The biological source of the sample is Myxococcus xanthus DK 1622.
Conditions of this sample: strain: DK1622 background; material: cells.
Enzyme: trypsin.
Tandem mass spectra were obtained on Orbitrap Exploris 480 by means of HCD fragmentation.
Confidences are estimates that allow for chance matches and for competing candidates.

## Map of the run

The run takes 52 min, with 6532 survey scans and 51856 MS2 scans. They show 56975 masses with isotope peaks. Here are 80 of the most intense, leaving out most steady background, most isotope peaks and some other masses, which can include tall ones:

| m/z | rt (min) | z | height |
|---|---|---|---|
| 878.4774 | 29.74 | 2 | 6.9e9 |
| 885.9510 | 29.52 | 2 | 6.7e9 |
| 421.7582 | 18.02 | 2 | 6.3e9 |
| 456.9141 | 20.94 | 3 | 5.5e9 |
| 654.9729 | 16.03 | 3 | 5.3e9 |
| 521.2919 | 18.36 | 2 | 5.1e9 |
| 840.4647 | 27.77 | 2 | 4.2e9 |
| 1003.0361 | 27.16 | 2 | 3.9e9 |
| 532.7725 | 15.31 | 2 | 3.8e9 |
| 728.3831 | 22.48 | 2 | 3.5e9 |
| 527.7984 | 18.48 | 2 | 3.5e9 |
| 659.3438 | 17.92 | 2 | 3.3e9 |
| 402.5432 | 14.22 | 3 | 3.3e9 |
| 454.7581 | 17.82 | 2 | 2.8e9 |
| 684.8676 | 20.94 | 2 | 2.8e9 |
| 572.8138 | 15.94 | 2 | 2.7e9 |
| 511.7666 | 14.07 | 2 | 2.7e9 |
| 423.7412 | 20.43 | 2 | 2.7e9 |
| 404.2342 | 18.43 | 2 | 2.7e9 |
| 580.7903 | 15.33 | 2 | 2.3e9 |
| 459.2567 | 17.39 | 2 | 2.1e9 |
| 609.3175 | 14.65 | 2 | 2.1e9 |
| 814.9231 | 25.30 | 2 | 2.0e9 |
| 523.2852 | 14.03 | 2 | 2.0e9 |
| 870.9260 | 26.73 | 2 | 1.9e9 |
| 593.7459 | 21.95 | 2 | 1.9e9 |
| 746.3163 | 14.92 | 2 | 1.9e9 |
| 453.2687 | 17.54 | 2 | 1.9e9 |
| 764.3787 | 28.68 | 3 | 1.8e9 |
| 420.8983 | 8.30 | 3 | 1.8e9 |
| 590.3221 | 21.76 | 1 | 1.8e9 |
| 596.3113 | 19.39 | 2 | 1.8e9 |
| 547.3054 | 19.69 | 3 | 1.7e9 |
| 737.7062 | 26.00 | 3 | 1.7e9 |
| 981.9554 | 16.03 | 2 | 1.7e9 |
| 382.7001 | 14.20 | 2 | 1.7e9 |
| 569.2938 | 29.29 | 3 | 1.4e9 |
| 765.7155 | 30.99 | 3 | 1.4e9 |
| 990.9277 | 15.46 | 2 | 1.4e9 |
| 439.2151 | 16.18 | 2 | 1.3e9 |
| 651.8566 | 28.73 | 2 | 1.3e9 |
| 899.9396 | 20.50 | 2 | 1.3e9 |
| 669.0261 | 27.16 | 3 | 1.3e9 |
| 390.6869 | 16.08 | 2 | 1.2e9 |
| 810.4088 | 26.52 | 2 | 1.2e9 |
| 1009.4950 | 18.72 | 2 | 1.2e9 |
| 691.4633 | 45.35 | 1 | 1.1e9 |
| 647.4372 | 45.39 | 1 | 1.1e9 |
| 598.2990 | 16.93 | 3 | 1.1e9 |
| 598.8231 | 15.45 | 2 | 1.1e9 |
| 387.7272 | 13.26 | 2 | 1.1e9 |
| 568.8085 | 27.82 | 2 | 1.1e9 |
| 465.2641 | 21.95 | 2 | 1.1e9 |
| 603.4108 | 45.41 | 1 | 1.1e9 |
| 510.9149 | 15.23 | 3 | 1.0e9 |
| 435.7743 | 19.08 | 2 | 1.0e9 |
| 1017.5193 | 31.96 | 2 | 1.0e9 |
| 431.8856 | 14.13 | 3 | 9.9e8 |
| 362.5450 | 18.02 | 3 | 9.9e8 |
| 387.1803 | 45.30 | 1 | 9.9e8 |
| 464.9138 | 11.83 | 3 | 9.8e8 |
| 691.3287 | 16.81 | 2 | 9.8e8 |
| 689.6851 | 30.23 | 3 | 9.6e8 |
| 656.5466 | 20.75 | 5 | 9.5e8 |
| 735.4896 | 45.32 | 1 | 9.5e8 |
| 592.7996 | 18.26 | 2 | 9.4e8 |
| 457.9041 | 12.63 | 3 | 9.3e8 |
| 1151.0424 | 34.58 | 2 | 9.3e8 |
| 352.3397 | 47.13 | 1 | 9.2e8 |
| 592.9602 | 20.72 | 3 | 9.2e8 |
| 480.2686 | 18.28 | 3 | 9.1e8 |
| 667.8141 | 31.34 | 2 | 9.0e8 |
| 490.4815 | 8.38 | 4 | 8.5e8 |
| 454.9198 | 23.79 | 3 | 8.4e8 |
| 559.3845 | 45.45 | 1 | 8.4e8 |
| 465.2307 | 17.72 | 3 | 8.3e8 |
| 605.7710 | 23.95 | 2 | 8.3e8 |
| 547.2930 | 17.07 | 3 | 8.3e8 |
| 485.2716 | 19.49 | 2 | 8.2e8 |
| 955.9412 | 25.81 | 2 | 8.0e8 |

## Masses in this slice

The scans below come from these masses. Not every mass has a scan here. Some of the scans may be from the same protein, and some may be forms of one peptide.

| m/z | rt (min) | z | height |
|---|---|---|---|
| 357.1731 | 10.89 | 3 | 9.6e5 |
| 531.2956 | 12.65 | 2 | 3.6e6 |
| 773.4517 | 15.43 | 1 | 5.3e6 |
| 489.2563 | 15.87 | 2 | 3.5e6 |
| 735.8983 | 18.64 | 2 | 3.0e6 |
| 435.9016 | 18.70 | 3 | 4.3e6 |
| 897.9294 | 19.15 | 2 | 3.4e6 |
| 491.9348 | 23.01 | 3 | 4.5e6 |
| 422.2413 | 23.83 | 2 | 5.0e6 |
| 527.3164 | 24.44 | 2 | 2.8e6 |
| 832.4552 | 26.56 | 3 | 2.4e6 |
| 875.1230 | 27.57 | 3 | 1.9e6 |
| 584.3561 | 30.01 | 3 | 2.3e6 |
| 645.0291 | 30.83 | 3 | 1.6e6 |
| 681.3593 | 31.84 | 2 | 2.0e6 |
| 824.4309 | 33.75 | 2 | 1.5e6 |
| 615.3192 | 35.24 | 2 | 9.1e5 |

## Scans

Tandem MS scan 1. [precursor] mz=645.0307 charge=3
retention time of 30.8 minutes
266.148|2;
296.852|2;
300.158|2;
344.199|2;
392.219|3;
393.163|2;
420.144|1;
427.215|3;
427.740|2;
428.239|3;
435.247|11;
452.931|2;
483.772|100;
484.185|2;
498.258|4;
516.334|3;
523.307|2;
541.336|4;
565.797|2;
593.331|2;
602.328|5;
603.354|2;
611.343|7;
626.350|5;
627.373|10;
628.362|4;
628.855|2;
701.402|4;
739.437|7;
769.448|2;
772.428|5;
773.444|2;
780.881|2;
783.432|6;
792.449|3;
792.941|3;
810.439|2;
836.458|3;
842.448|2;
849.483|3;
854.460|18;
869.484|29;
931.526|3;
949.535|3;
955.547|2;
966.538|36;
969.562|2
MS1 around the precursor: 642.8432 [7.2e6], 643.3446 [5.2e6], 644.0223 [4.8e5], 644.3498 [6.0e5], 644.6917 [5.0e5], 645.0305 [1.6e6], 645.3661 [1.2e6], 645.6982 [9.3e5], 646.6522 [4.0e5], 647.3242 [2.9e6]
Best match: DLKPTLDALPPAVQEAVR, probable, 90%
Protein: Lipoprotein (MXAN_3698, Q1D638)
Matched peaks: 483.772 is y9²⁺; 966.538 is y9; 869.484 is y8; 854.460 is b8; 435.247 is y8²⁺; 611.343 is int. PTLDAL; 783.432 is b7; 772.428 is y7; 602.328 is y5; 701.402 is y6; 498.258 is int. PTLDA; 949.535 is b9-H2O; 836.458 is b8-H2O; 392.219 is b7²⁺; 427.740 is b8²⁺; 300.158 is int. LDA; 266.148 is int. PPA

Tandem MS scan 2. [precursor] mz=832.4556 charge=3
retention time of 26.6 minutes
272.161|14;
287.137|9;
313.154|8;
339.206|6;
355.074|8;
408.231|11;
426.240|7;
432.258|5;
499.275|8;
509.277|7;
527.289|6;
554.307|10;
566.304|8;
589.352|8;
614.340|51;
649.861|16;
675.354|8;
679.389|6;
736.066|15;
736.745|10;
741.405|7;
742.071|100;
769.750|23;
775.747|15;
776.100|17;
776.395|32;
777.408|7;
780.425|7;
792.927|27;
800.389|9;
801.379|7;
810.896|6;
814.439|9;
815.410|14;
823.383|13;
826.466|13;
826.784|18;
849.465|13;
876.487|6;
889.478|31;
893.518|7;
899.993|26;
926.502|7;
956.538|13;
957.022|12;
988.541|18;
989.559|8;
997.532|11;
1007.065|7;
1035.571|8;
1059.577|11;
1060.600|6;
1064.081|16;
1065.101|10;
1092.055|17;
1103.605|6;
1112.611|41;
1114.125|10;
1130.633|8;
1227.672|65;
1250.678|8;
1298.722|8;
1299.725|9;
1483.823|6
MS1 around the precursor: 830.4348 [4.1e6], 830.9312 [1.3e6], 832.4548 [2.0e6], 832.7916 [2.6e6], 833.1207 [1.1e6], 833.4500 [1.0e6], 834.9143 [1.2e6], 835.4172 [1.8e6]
Best match: LGTPGGTLTLTGQAPAAVLTNEKER, secure, 99%
Protein: WD domain G-beta repeat/PBS lyase HEAT-like repeat protein (MXAN_0142, Q1DFZ8)
Matched peaks: 742.071 is y22³⁺; 1227.672 is y11; 614.340 is y11²⁺; 1112.611 is y22²⁺; 776.395 is y6; 889.478 is y7; 792.927 is y15²⁺; 899.993 is y17²⁺; 988.541 is y8; 826.784 is precursor-NH3³⁺; 1064.081 is y21²⁺; 649.861 is y12²⁺; 272.161 is b3; 849.465 is y16²⁺; 826.466 is precursor-H2O³⁺; 956.538 is y18²⁺; 1059.577 is y9; 408.231 is b5-H2O; 1299.725 is y12+i; 287.137 is y2-NH3; 675.354 is y5; 313.154 is int. GTPG; 1298.722 is y12; 566.304 is b7-H2O; 1035.571 is y20²⁺; 1130.633 is y10; 1250.678 is b14-H2O; 780.425 is b9-H2O; 426.240 is b5; 893.518 is b10-H2O; 1007.065 is y19²⁺; 527.289 is int. PGGTLT; 339.206 is int. PAAV; 1103.605 is y22-H2O²⁺; 1483.823 is y14; 679.389 is b8-H2O; 432.258 is y3

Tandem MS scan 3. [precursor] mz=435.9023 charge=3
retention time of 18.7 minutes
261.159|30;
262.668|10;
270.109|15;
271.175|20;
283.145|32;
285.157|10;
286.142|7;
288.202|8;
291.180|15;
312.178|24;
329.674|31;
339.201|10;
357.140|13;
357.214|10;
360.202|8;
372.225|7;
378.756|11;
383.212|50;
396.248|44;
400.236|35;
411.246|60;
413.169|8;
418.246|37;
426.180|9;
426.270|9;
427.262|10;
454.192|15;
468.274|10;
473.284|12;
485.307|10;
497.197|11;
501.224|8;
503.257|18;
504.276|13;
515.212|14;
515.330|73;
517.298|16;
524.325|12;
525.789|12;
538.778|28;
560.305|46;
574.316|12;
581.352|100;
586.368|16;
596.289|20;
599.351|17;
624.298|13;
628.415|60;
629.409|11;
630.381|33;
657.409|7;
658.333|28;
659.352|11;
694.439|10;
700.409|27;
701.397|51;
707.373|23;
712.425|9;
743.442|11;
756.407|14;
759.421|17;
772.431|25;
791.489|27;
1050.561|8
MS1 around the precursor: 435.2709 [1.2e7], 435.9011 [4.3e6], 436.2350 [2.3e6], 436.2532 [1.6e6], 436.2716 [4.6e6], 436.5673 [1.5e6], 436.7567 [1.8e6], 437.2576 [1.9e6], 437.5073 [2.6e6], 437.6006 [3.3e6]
Best match: TGPDGSPLGIVHR, secure, 99%
Protein: Serine/threonine protein kinase (MXAN_7208, Q1CWA2)
Matched peaks: 581.352 is y5; 411.246 is y3; 383.212 is y11³⁺; 396.248 is y7²⁺; 791.489 is y7; 312.178 is y2; 291.180 is y5²⁺; 270.109 is int. GPD; 454.192 is int. PDGSP; 515.212 is b6; 357.140 is int. PDGS; 574.316 is y11²⁺; 525.789 is y10²⁺; 524.325 is y4; 497.197 is b6-H2O; 262.668 is y4²⁺; 694.439 is y6; 468.274 is y9²⁺; 1050.561 is y10

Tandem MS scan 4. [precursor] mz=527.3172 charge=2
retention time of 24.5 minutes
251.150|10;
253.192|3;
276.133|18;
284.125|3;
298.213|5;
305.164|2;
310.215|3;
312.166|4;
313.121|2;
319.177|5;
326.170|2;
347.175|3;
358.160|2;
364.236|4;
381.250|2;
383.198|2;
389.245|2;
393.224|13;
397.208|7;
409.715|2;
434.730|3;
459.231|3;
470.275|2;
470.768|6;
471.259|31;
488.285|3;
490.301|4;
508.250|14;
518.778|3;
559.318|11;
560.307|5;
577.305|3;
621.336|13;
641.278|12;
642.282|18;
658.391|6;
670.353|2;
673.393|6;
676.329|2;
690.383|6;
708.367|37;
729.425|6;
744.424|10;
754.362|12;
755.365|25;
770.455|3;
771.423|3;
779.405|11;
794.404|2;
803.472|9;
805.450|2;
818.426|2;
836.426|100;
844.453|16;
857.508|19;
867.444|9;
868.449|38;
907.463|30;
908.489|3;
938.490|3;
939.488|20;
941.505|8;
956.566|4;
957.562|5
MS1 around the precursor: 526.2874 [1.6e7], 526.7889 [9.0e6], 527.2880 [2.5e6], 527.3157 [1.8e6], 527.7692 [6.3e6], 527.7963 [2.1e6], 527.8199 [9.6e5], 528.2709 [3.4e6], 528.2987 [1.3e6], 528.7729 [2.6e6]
Best match: PVLAIGNIEK, favoured, 80%; or anything else, outside chance, 20%
Protein: WD domain G-beta repeat/PBS lyase HEAT-like repeat protein (MXAN_0142, Q1DFZ8), if the peptide is right
Matched peaks: 857.508 is y8; 744.424 is y7; 673.393 is y6; 560.307 is y5; 957.562 is y9+i; 956.566 is y9; 310.215 is b3; 381.250 is b4; 470.275 is y9-NH3²⁺; 389.245 is y3

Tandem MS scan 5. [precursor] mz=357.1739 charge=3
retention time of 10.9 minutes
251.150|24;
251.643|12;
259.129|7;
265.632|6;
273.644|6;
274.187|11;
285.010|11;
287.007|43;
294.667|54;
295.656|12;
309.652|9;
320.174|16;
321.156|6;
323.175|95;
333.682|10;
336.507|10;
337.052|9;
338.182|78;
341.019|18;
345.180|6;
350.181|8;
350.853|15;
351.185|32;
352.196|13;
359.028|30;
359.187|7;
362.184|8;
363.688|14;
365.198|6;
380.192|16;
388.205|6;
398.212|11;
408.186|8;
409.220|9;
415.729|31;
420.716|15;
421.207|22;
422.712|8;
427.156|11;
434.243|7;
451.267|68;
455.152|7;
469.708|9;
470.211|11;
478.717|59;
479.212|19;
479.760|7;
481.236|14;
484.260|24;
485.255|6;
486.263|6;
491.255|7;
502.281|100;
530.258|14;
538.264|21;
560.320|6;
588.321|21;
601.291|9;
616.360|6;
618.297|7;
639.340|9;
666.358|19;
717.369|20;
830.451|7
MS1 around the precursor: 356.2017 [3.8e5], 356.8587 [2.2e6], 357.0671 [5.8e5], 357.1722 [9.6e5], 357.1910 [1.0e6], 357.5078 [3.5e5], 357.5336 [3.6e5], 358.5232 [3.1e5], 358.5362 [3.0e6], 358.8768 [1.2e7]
Best match: LDDSHPMVR, secure, 99%
Protein: WD domain G-beta repeat/PBS lyase HEAT-like repeat protein (MXAN_0142, Q1DFZ8)
Matched peaks: 502.281 is y4; 478.717 is y8²⁺; 421.207 is y7²⁺; 320.174 is y5²⁺; 363.688 is y6²⁺; 251.643 is y4²⁺; 274.187 is y2; 639.340 is y5; 469.708 is y8-H2O²⁺; 455.152 is int. DDSH; 388.205 is y3-NH3; 485.255 is y4-NH3
Looks chimeric with: THLEHIYR (3+, m/z 356.86): 338.182 is y2; 352.196 is b3; 451.267 is y3; 588.321 is y4; 618.297 is b5; 717.369 is y5; 830.451 is y6

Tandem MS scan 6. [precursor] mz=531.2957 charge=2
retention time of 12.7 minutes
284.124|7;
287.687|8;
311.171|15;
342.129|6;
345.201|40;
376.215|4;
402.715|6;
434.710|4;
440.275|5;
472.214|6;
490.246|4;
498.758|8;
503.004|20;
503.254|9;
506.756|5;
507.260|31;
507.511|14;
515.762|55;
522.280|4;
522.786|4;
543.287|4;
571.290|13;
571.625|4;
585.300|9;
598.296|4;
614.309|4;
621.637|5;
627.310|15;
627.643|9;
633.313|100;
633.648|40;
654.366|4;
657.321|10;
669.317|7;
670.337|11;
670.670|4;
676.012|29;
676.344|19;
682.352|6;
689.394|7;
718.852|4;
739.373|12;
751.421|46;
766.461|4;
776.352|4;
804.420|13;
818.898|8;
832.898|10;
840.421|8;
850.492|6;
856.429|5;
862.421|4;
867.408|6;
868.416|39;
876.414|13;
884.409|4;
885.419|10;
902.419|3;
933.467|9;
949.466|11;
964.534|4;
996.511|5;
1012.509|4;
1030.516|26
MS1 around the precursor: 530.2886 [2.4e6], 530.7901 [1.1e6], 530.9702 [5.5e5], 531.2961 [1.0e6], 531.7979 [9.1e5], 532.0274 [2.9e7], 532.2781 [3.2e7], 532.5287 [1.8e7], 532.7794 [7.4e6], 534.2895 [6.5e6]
Best match: no peptide assigned

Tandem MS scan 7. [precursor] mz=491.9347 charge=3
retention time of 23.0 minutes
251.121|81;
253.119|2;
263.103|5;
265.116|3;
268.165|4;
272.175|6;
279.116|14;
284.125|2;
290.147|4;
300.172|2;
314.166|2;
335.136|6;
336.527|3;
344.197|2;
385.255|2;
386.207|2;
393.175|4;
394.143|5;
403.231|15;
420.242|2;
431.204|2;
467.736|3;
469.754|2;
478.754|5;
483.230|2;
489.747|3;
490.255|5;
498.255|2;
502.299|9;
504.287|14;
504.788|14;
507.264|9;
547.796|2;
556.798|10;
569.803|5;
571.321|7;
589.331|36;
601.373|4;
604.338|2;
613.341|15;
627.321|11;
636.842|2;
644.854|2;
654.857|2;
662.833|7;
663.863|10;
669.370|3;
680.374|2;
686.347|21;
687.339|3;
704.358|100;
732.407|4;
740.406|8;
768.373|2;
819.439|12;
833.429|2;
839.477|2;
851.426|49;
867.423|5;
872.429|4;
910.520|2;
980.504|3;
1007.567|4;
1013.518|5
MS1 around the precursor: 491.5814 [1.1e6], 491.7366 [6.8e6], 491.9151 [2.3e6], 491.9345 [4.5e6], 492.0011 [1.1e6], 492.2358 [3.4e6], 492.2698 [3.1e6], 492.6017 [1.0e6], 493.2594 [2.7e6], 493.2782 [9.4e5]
Best match: FTLVGHSMGGQLVK, probable, 90%
Protein: Hydrolase, alpha/beta fold family (MXAN_0158, Q1DFY2)
Matched peaks: 613.341 is y12²⁺; 819.439 is y8; 556.798 is y11²⁺; 663.863 is y13²⁺; 507.264 is y10²⁺; 478.754 is y9²⁺; 1013.518 is y10; 601.373 is y6; 732.407 is y7; 469.754 is y9-H2O²⁺; 344.197 is b3-H2O; 547.796 is y11-H2O²⁺; 654.857 is y13-H2O²⁺; 604.338 is y12-H2O²⁺; 498.255 is y10-H2O²⁺
Looks chimeric with: MFDSVLDR (2+, m/z 491.74): 279.116 is b2; 290.147 is y2; 394.143 is b3; 403.231 is y3; 502.299 is y4; 589.331 is y5; 704.358 is y6; 851.426 is y7

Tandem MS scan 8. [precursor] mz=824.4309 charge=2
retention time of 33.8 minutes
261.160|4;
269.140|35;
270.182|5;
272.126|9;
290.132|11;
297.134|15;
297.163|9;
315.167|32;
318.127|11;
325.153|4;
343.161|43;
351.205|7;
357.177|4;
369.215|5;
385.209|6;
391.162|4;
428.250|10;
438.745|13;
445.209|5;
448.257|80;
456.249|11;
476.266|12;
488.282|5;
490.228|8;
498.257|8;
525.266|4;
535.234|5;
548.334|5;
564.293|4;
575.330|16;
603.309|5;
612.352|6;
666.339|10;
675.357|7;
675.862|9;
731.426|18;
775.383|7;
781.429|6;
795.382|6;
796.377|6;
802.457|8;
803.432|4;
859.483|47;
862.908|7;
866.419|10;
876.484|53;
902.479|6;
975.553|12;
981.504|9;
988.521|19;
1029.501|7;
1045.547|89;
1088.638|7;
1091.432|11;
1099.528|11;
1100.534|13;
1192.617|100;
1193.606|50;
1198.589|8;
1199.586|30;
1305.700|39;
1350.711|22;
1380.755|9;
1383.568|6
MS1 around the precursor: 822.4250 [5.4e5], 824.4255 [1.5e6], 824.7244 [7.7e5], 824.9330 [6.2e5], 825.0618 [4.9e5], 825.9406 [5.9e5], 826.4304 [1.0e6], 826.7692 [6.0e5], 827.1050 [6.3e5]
Best match: ADGVIFGEGAGVVGLMR, secure, 99%
Protein: Polyketide synthase type I (MXAN_3462, Q1D6R4)
Matched peaks: 1192.617 is y12; 1045.547 is y11; 859.483 is y9; 343.161 is b4; 1305.700 is y13; 315.167 is a4; 988.521 is y10; 731.426 is y7; 575.330 is y5; 476.266 is y4; 456.249 is b5; 428.250 is a5; 272.126 is int. DGV; 802.457 is y8; 385.209 is int. DGVI; 270.182 is int. GVI; 603.309 is b6; 391.162 is int. FGEG; 325.153 is b4-H2O

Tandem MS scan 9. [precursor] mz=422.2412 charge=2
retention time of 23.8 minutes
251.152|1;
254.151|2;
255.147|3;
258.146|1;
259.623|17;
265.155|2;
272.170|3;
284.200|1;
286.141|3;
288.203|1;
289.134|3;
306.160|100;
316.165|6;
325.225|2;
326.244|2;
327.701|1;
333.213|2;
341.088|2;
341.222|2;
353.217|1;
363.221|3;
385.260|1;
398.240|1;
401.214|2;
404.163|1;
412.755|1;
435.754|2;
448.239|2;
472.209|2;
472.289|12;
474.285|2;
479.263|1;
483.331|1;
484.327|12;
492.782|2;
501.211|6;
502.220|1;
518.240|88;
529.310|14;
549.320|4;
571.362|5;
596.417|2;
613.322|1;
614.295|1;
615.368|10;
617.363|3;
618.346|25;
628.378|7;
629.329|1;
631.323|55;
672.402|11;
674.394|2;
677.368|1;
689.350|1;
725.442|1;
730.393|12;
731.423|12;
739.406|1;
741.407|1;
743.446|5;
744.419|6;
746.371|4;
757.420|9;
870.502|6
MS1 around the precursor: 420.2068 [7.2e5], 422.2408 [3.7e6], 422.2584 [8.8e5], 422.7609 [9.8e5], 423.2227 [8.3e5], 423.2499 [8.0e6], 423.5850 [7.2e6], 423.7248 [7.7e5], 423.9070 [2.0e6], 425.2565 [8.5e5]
Best match: LVIPDMR, probable, 85%; or anything else, outside chance, 15%
Protein: Hydrolase, alpha/beta fold family (MXAN_0158, Q1DFY2)
Matched peaks: 306.160 is y2; 518.240 is y4; 631.323 is y5; 259.623 is y4²⁺; 730.393 is y6; 316.165 is y5²⁺; 501.211 is y4-NH3; 289.134 is y2-NH3; 326.244 is b3; 404.163 is y3-NH3; 614.295 is y5-NH3

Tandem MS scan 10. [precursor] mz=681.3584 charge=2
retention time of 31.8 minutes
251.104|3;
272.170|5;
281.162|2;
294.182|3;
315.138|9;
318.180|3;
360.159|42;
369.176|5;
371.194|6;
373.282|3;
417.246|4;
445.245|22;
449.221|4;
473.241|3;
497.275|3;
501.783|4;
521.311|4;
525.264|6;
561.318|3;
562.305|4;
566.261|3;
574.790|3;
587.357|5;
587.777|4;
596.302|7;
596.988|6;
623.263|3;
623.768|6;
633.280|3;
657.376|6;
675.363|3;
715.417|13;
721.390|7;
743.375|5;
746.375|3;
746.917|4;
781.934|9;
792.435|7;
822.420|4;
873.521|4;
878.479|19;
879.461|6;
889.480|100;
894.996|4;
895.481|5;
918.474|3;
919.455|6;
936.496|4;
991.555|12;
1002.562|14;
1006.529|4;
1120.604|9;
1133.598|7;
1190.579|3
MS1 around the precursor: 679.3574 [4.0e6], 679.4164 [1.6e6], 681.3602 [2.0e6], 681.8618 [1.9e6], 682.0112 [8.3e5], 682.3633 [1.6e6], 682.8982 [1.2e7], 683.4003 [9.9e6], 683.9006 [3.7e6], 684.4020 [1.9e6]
Best match: DLMLPAAEGVAFK, secure, 99%
Protein: WD domain G-beta repeat/PBS lyase HEAT-like repeat protein (MXAN_0142, Q1DFZ8)
Matched peaks: 889.480 is y9; 360.159 is b3; 445.245 is y9²⁺; 1002.562 is y10; 1133.598 is y11; 792.435 is y8; 721.390 is y7; 525.264 is int. PAAEGV; 369.176 is int. PAAE; 521.311 is y5; 501.783 is y10²⁺; 294.182 is y2; 318.180 is int. VAF; 473.241 is b4

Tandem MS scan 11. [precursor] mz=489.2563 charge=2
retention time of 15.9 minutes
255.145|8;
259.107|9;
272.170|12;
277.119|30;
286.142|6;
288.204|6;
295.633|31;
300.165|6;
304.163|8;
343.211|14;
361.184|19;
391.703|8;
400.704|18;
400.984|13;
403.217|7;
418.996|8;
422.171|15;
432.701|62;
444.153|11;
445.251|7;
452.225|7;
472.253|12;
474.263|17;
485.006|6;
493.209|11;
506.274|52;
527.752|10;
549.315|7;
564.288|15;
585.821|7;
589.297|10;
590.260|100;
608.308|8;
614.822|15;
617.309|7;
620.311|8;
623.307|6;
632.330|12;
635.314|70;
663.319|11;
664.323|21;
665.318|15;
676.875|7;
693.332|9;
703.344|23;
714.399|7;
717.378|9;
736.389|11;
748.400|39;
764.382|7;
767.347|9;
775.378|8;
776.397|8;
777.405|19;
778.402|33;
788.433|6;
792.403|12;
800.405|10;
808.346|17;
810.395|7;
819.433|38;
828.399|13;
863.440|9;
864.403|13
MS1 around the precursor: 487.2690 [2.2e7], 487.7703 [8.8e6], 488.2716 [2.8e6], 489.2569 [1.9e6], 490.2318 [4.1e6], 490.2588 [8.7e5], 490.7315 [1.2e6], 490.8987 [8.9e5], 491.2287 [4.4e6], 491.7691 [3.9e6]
Best match: SAALEYAPR, secure, 99%
Protein: Oxidoreductase, short-chain dehydrogenase/reductase family (MXAN_1754, Q1DBG9)
Matched peaks: 635.314 is b6; 506.274 is y4; 748.400 is y6; 819.433 is y7; 343.211 is y3; 272.170 is y2; 255.145 is y2-NH3; 617.309 is y5-H2O

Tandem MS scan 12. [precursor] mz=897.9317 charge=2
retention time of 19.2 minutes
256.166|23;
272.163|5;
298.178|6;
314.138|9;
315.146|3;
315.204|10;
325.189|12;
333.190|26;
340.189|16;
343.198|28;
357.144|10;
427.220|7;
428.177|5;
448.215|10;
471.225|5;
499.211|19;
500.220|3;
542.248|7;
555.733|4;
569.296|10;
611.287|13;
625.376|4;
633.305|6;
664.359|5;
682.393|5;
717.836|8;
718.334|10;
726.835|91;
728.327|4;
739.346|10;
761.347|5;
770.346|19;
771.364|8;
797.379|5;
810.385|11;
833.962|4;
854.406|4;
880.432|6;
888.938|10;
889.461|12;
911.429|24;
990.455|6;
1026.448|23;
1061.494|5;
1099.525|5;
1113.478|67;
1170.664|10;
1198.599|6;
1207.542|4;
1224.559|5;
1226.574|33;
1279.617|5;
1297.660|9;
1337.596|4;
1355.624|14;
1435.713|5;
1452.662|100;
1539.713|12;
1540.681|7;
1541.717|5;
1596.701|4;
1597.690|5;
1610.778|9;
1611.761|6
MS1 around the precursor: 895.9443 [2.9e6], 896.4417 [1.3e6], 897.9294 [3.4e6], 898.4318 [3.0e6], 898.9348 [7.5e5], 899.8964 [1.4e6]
Best match: LAASPELSDTAQYDGTR, secure, 99%
Protein: Metallo-beta-lactamase family protein (MXAN_1578, Q1DBZ3)
Matched peaks: 1452.662 is y13; 726.835 is y13²⁺; 1113.478 is y10; 1226.574 is y11; 343.198 is b4; 333.190 is y3; 911.429 is y8; 256.166 is b3; 1026.448 is y9; 770.346 is y14²⁺; 340.189 is int. PEL; 1355.624 is y12; 611.287 is y5; 1539.713 is y14; 325.189 is b4-H2O; 810.385 is y7; 315.204 is a4; 448.215 is y4; 569.296 is b6; 718.334 is y13-NH3²⁺; 888.938 is precursor-H2O²⁺; 739.346 is y6; 314.138 is int. SPE; 717.836 is y13-H2O²⁺; 427.220 is int. SPEL; 542.248 is int. PELSD; 682.393 is b7; 664.359 is b7-H2O; 761.347 is y14-H2O²⁺; 1337.596 is y12-H2O
Looks chimeric with: TVAGDEYADELSADNAR (2+, m/z 898.90): 272.163 is b3; 990.455 is y9; 1061.494 is y10; 1224.559 is y11

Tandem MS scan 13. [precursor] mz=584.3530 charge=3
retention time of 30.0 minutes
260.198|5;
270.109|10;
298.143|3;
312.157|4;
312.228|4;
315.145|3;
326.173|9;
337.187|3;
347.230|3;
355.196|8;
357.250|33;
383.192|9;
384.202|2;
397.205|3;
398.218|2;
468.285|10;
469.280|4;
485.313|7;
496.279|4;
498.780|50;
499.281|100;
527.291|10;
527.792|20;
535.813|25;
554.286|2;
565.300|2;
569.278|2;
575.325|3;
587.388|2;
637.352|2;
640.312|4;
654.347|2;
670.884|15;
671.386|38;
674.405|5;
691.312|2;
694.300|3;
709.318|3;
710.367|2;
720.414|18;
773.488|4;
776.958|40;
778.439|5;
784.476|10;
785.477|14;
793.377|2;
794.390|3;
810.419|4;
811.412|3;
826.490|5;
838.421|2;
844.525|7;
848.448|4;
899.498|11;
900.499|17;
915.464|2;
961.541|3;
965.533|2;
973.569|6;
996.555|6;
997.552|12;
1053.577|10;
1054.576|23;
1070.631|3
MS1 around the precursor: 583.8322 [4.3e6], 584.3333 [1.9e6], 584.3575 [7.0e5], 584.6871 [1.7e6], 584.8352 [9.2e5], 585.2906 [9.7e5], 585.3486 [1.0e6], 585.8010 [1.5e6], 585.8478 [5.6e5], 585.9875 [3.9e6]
Best match: VVLVGDVRPDIIQSLK, probable, 90%
Protein: CinA-like protein (MXAN_1438, Q1DCC8)
Matched peaks: 776.958 is y14²⁺; 720.414 is y13²⁺; 670.884 is y12²⁺; 468.285 is b9²⁺; 826.490 is y15²⁺; 260.198 is y2; 312.228 is b3; 347.230 is y3
Looks chimeric with: LGPDIWQPLK (2+, m/z 583.83): 357.250 is y3; 383.192 is b4; 496.279 is b5; 671.386 is y5; 784.476 is y6; 810.419 is b7; 899.498 is y7; 996.555 is y8; 1053.577 is y9

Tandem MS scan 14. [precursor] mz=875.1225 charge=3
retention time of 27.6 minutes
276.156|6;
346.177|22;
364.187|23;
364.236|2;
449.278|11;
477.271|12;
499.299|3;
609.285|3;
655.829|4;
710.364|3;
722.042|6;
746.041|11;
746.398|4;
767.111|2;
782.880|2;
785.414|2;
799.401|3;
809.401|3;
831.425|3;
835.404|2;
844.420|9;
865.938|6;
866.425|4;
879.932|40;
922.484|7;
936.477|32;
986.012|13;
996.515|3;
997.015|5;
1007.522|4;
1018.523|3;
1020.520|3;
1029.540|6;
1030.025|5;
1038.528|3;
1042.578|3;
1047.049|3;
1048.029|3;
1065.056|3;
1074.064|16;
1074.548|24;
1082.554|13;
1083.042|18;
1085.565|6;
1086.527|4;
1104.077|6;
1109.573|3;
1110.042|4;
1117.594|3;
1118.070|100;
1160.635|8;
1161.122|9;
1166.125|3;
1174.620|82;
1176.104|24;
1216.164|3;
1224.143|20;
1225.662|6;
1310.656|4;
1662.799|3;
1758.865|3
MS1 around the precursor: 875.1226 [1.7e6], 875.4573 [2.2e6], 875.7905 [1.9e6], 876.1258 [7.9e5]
Best match: LSYLPGPGHYPQVERPAETAALVSA, probable, 90%
Protein: Hydrolase, alpha/beta fold family (MXAN_0158, Q1DFY2)
Matched peaks: 1118.070 is b21²⁺; 1174.620 is b22²⁺; 364.187 is b3; 346.177 is b3-H2O; 1224.143 is b23²⁺; 1074.064 is y21²⁺; 1082.554 is b20²⁺; 477.271 is b4; 449.278 is a4; 922.484 is b9; 276.156 is y3; 997.015 is y19²⁺; 655.829 is b12²⁺; 1310.656 is b12; 609.285 is int. PGPGHY; 1065.056 is y21-H2O²⁺; 1038.528 is b19-NH3²⁺; 996.515 is b18²⁺; 785.414 is b8

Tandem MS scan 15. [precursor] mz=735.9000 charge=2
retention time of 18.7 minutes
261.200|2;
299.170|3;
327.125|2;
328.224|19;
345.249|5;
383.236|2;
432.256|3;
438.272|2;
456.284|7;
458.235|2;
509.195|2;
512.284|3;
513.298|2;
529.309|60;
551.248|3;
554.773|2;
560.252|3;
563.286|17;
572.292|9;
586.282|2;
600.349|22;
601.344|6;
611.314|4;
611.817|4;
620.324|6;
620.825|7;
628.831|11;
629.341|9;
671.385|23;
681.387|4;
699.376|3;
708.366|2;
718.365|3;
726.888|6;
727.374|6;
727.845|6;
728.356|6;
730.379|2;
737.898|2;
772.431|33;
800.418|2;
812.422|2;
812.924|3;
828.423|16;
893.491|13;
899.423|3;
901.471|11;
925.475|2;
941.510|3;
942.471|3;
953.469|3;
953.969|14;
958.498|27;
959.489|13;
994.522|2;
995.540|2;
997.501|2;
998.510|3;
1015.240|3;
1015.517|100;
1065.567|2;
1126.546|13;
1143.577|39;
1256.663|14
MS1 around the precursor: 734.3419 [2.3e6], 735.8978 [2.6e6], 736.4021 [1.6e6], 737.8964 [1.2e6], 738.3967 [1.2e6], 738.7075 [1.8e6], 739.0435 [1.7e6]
Best match: TLLQGGETAAPGTVR, secure, 99%
Protein: WD domain G-beta repeat/PBS lyase HEAT-like repeat protein (MXAN_0142, Q1DFZ8)
Matched peaks: 1015.517 is y11; 529.309 is y5; 1143.577 is y12; 772.431 is y8; 958.498 is y10; 671.385 is y7; 600.349 is y6; 328.224 is b3; 563.286 is y12-H2O²⁺; 1256.663 is y13; 1126.546 is y12-NH3; 901.471 is y9; 628.831 is y13²⁺; 572.292 is y12²⁺; 620.825 is y13-NH3²⁺+i; 456.284 is b4; 620.324 is y13-NH3²⁺; 726.888 is precursor-H2O²⁺; 432.256 is y4; 299.170 is int. LQG; 699.376 is b7; 512.284 is y5-NH3; 998.510 is y11-H2O+i; 800.418 is b8; 438.272 is b4-H2O; 997.501 is y11-H2O; 925.475 is b10-NH3; 513.298 is b5

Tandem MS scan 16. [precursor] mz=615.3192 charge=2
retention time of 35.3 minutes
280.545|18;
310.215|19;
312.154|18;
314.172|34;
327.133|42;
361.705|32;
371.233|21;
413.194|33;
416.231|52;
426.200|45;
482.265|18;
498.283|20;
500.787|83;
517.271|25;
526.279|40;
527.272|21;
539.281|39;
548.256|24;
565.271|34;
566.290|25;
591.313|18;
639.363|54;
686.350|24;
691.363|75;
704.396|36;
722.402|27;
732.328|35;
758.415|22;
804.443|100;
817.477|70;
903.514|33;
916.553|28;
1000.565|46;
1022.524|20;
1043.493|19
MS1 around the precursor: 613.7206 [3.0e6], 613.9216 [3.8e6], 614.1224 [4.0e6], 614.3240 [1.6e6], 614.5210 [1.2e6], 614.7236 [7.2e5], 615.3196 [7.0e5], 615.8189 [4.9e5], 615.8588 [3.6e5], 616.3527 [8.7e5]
Best match: GGDPVLFQHLF, secure, 99%
Protein: Cytochrome c oxidase subunit 1 (ctaD, Q1CZF1)
Matched peaks: 804.443 is y6; 500.787 is y8²⁺; 691.363 is y5; 416.231 is y3; 1000.565 is y8; 426.200 is b5; 327.133 is b4; 526.279 is y4-H2O; 539.281 is b6; 413.194 is int. FQH; 903.514 is y7; 722.402 is int. PVLFQH; 686.350 is b7; 310.215 is int. PVL

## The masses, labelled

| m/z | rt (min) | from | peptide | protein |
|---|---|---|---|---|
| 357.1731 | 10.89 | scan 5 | LDDSHPMVR | WD domain G-beta repeat/PBS lyase HEAT-like repeat protein (Q1DFZ8) |
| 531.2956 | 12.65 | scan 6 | unknown | - |
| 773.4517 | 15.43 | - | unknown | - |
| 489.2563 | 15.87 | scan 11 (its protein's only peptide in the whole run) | SAALEYAPR | Oxidoreductase, short-chain dehydrogenase/reductase family (Q1DBG9) (rests on one peptide) |
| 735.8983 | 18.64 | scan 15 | TLLQGGETAAPGTVR | WD domain G-beta repeat/PBS lyase HEAT-like repeat protein (Q1DFZ8) |
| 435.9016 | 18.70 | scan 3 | TGPDGSPLGIVHR | Serine/threonine protein kinase (Q1CWA2) |
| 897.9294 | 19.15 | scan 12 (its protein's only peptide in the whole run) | LAASPELSDTAQYDGTR | Metallo-beta-lactamase family protein (Q1DBZ3) (rests on one peptide) |
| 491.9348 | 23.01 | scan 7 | FTLVGHSMGGQLVK | Hydrolase, alpha/beta fold family (Q1DFY2) |
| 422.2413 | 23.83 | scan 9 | LVIPDMR | Hydrolase, alpha/beta fold family (Q1DFY2) |
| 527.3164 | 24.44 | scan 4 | PVLAIGNIEK (uncertain) | WD domain G-beta repeat/PBS lyase HEAT-like repeat protein (Q1DFZ8), if the peptide is right |
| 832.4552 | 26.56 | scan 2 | LGTPGGTLTLTGQAPAAVLTNEKER | WD domain G-beta repeat/PBS lyase HEAT-like repeat protein (Q1DFZ8) |
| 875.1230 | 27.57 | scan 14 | LSYLPGPGHYPQVERPAETAALVSA | Hydrolase, alpha/beta fold family (Q1DFY2) |
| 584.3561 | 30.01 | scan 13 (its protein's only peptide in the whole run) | VVLVGDVRPDIIQSLK | MXAN_1438 (rests on one peptide) |
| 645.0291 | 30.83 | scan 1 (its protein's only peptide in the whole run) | DLKPTLDALPPAVQEAVR | Lipoprotein (Q1D638) (rests on one peptide) |
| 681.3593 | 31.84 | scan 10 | DLMLPAAEGVAFK | WD domain G-beta repeat/PBS lyase HEAT-like repeat protein (Q1DFZ8) |
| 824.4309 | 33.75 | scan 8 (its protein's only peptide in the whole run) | ADGVIFGEGAGVVGLMR | Polyketide synthase type I (Q1D6R4) (rests on one peptide) |
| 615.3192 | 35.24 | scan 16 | GGDPVLFQHLF | ctaD |

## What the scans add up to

- Scans 2, 5, 10 and 15: 4 peptides of WD domain G-beta repeat/PBS lyase HEAT-like repeat protein (MXAN_0142, Q1DFZ8). These scans cover residues 399-407, 1637-1649, 1977-1991 and 2001-2025 of its 2179 residues. Scan 4 may belong here too.
- Scans 7, 9 and 14: 3 peptides of Hydrolase, alpha/beta fold family (MXAN_0158, Q1DFY2). These scans cover residues 51-57, 90-103 and 229-253 of its 261 residues.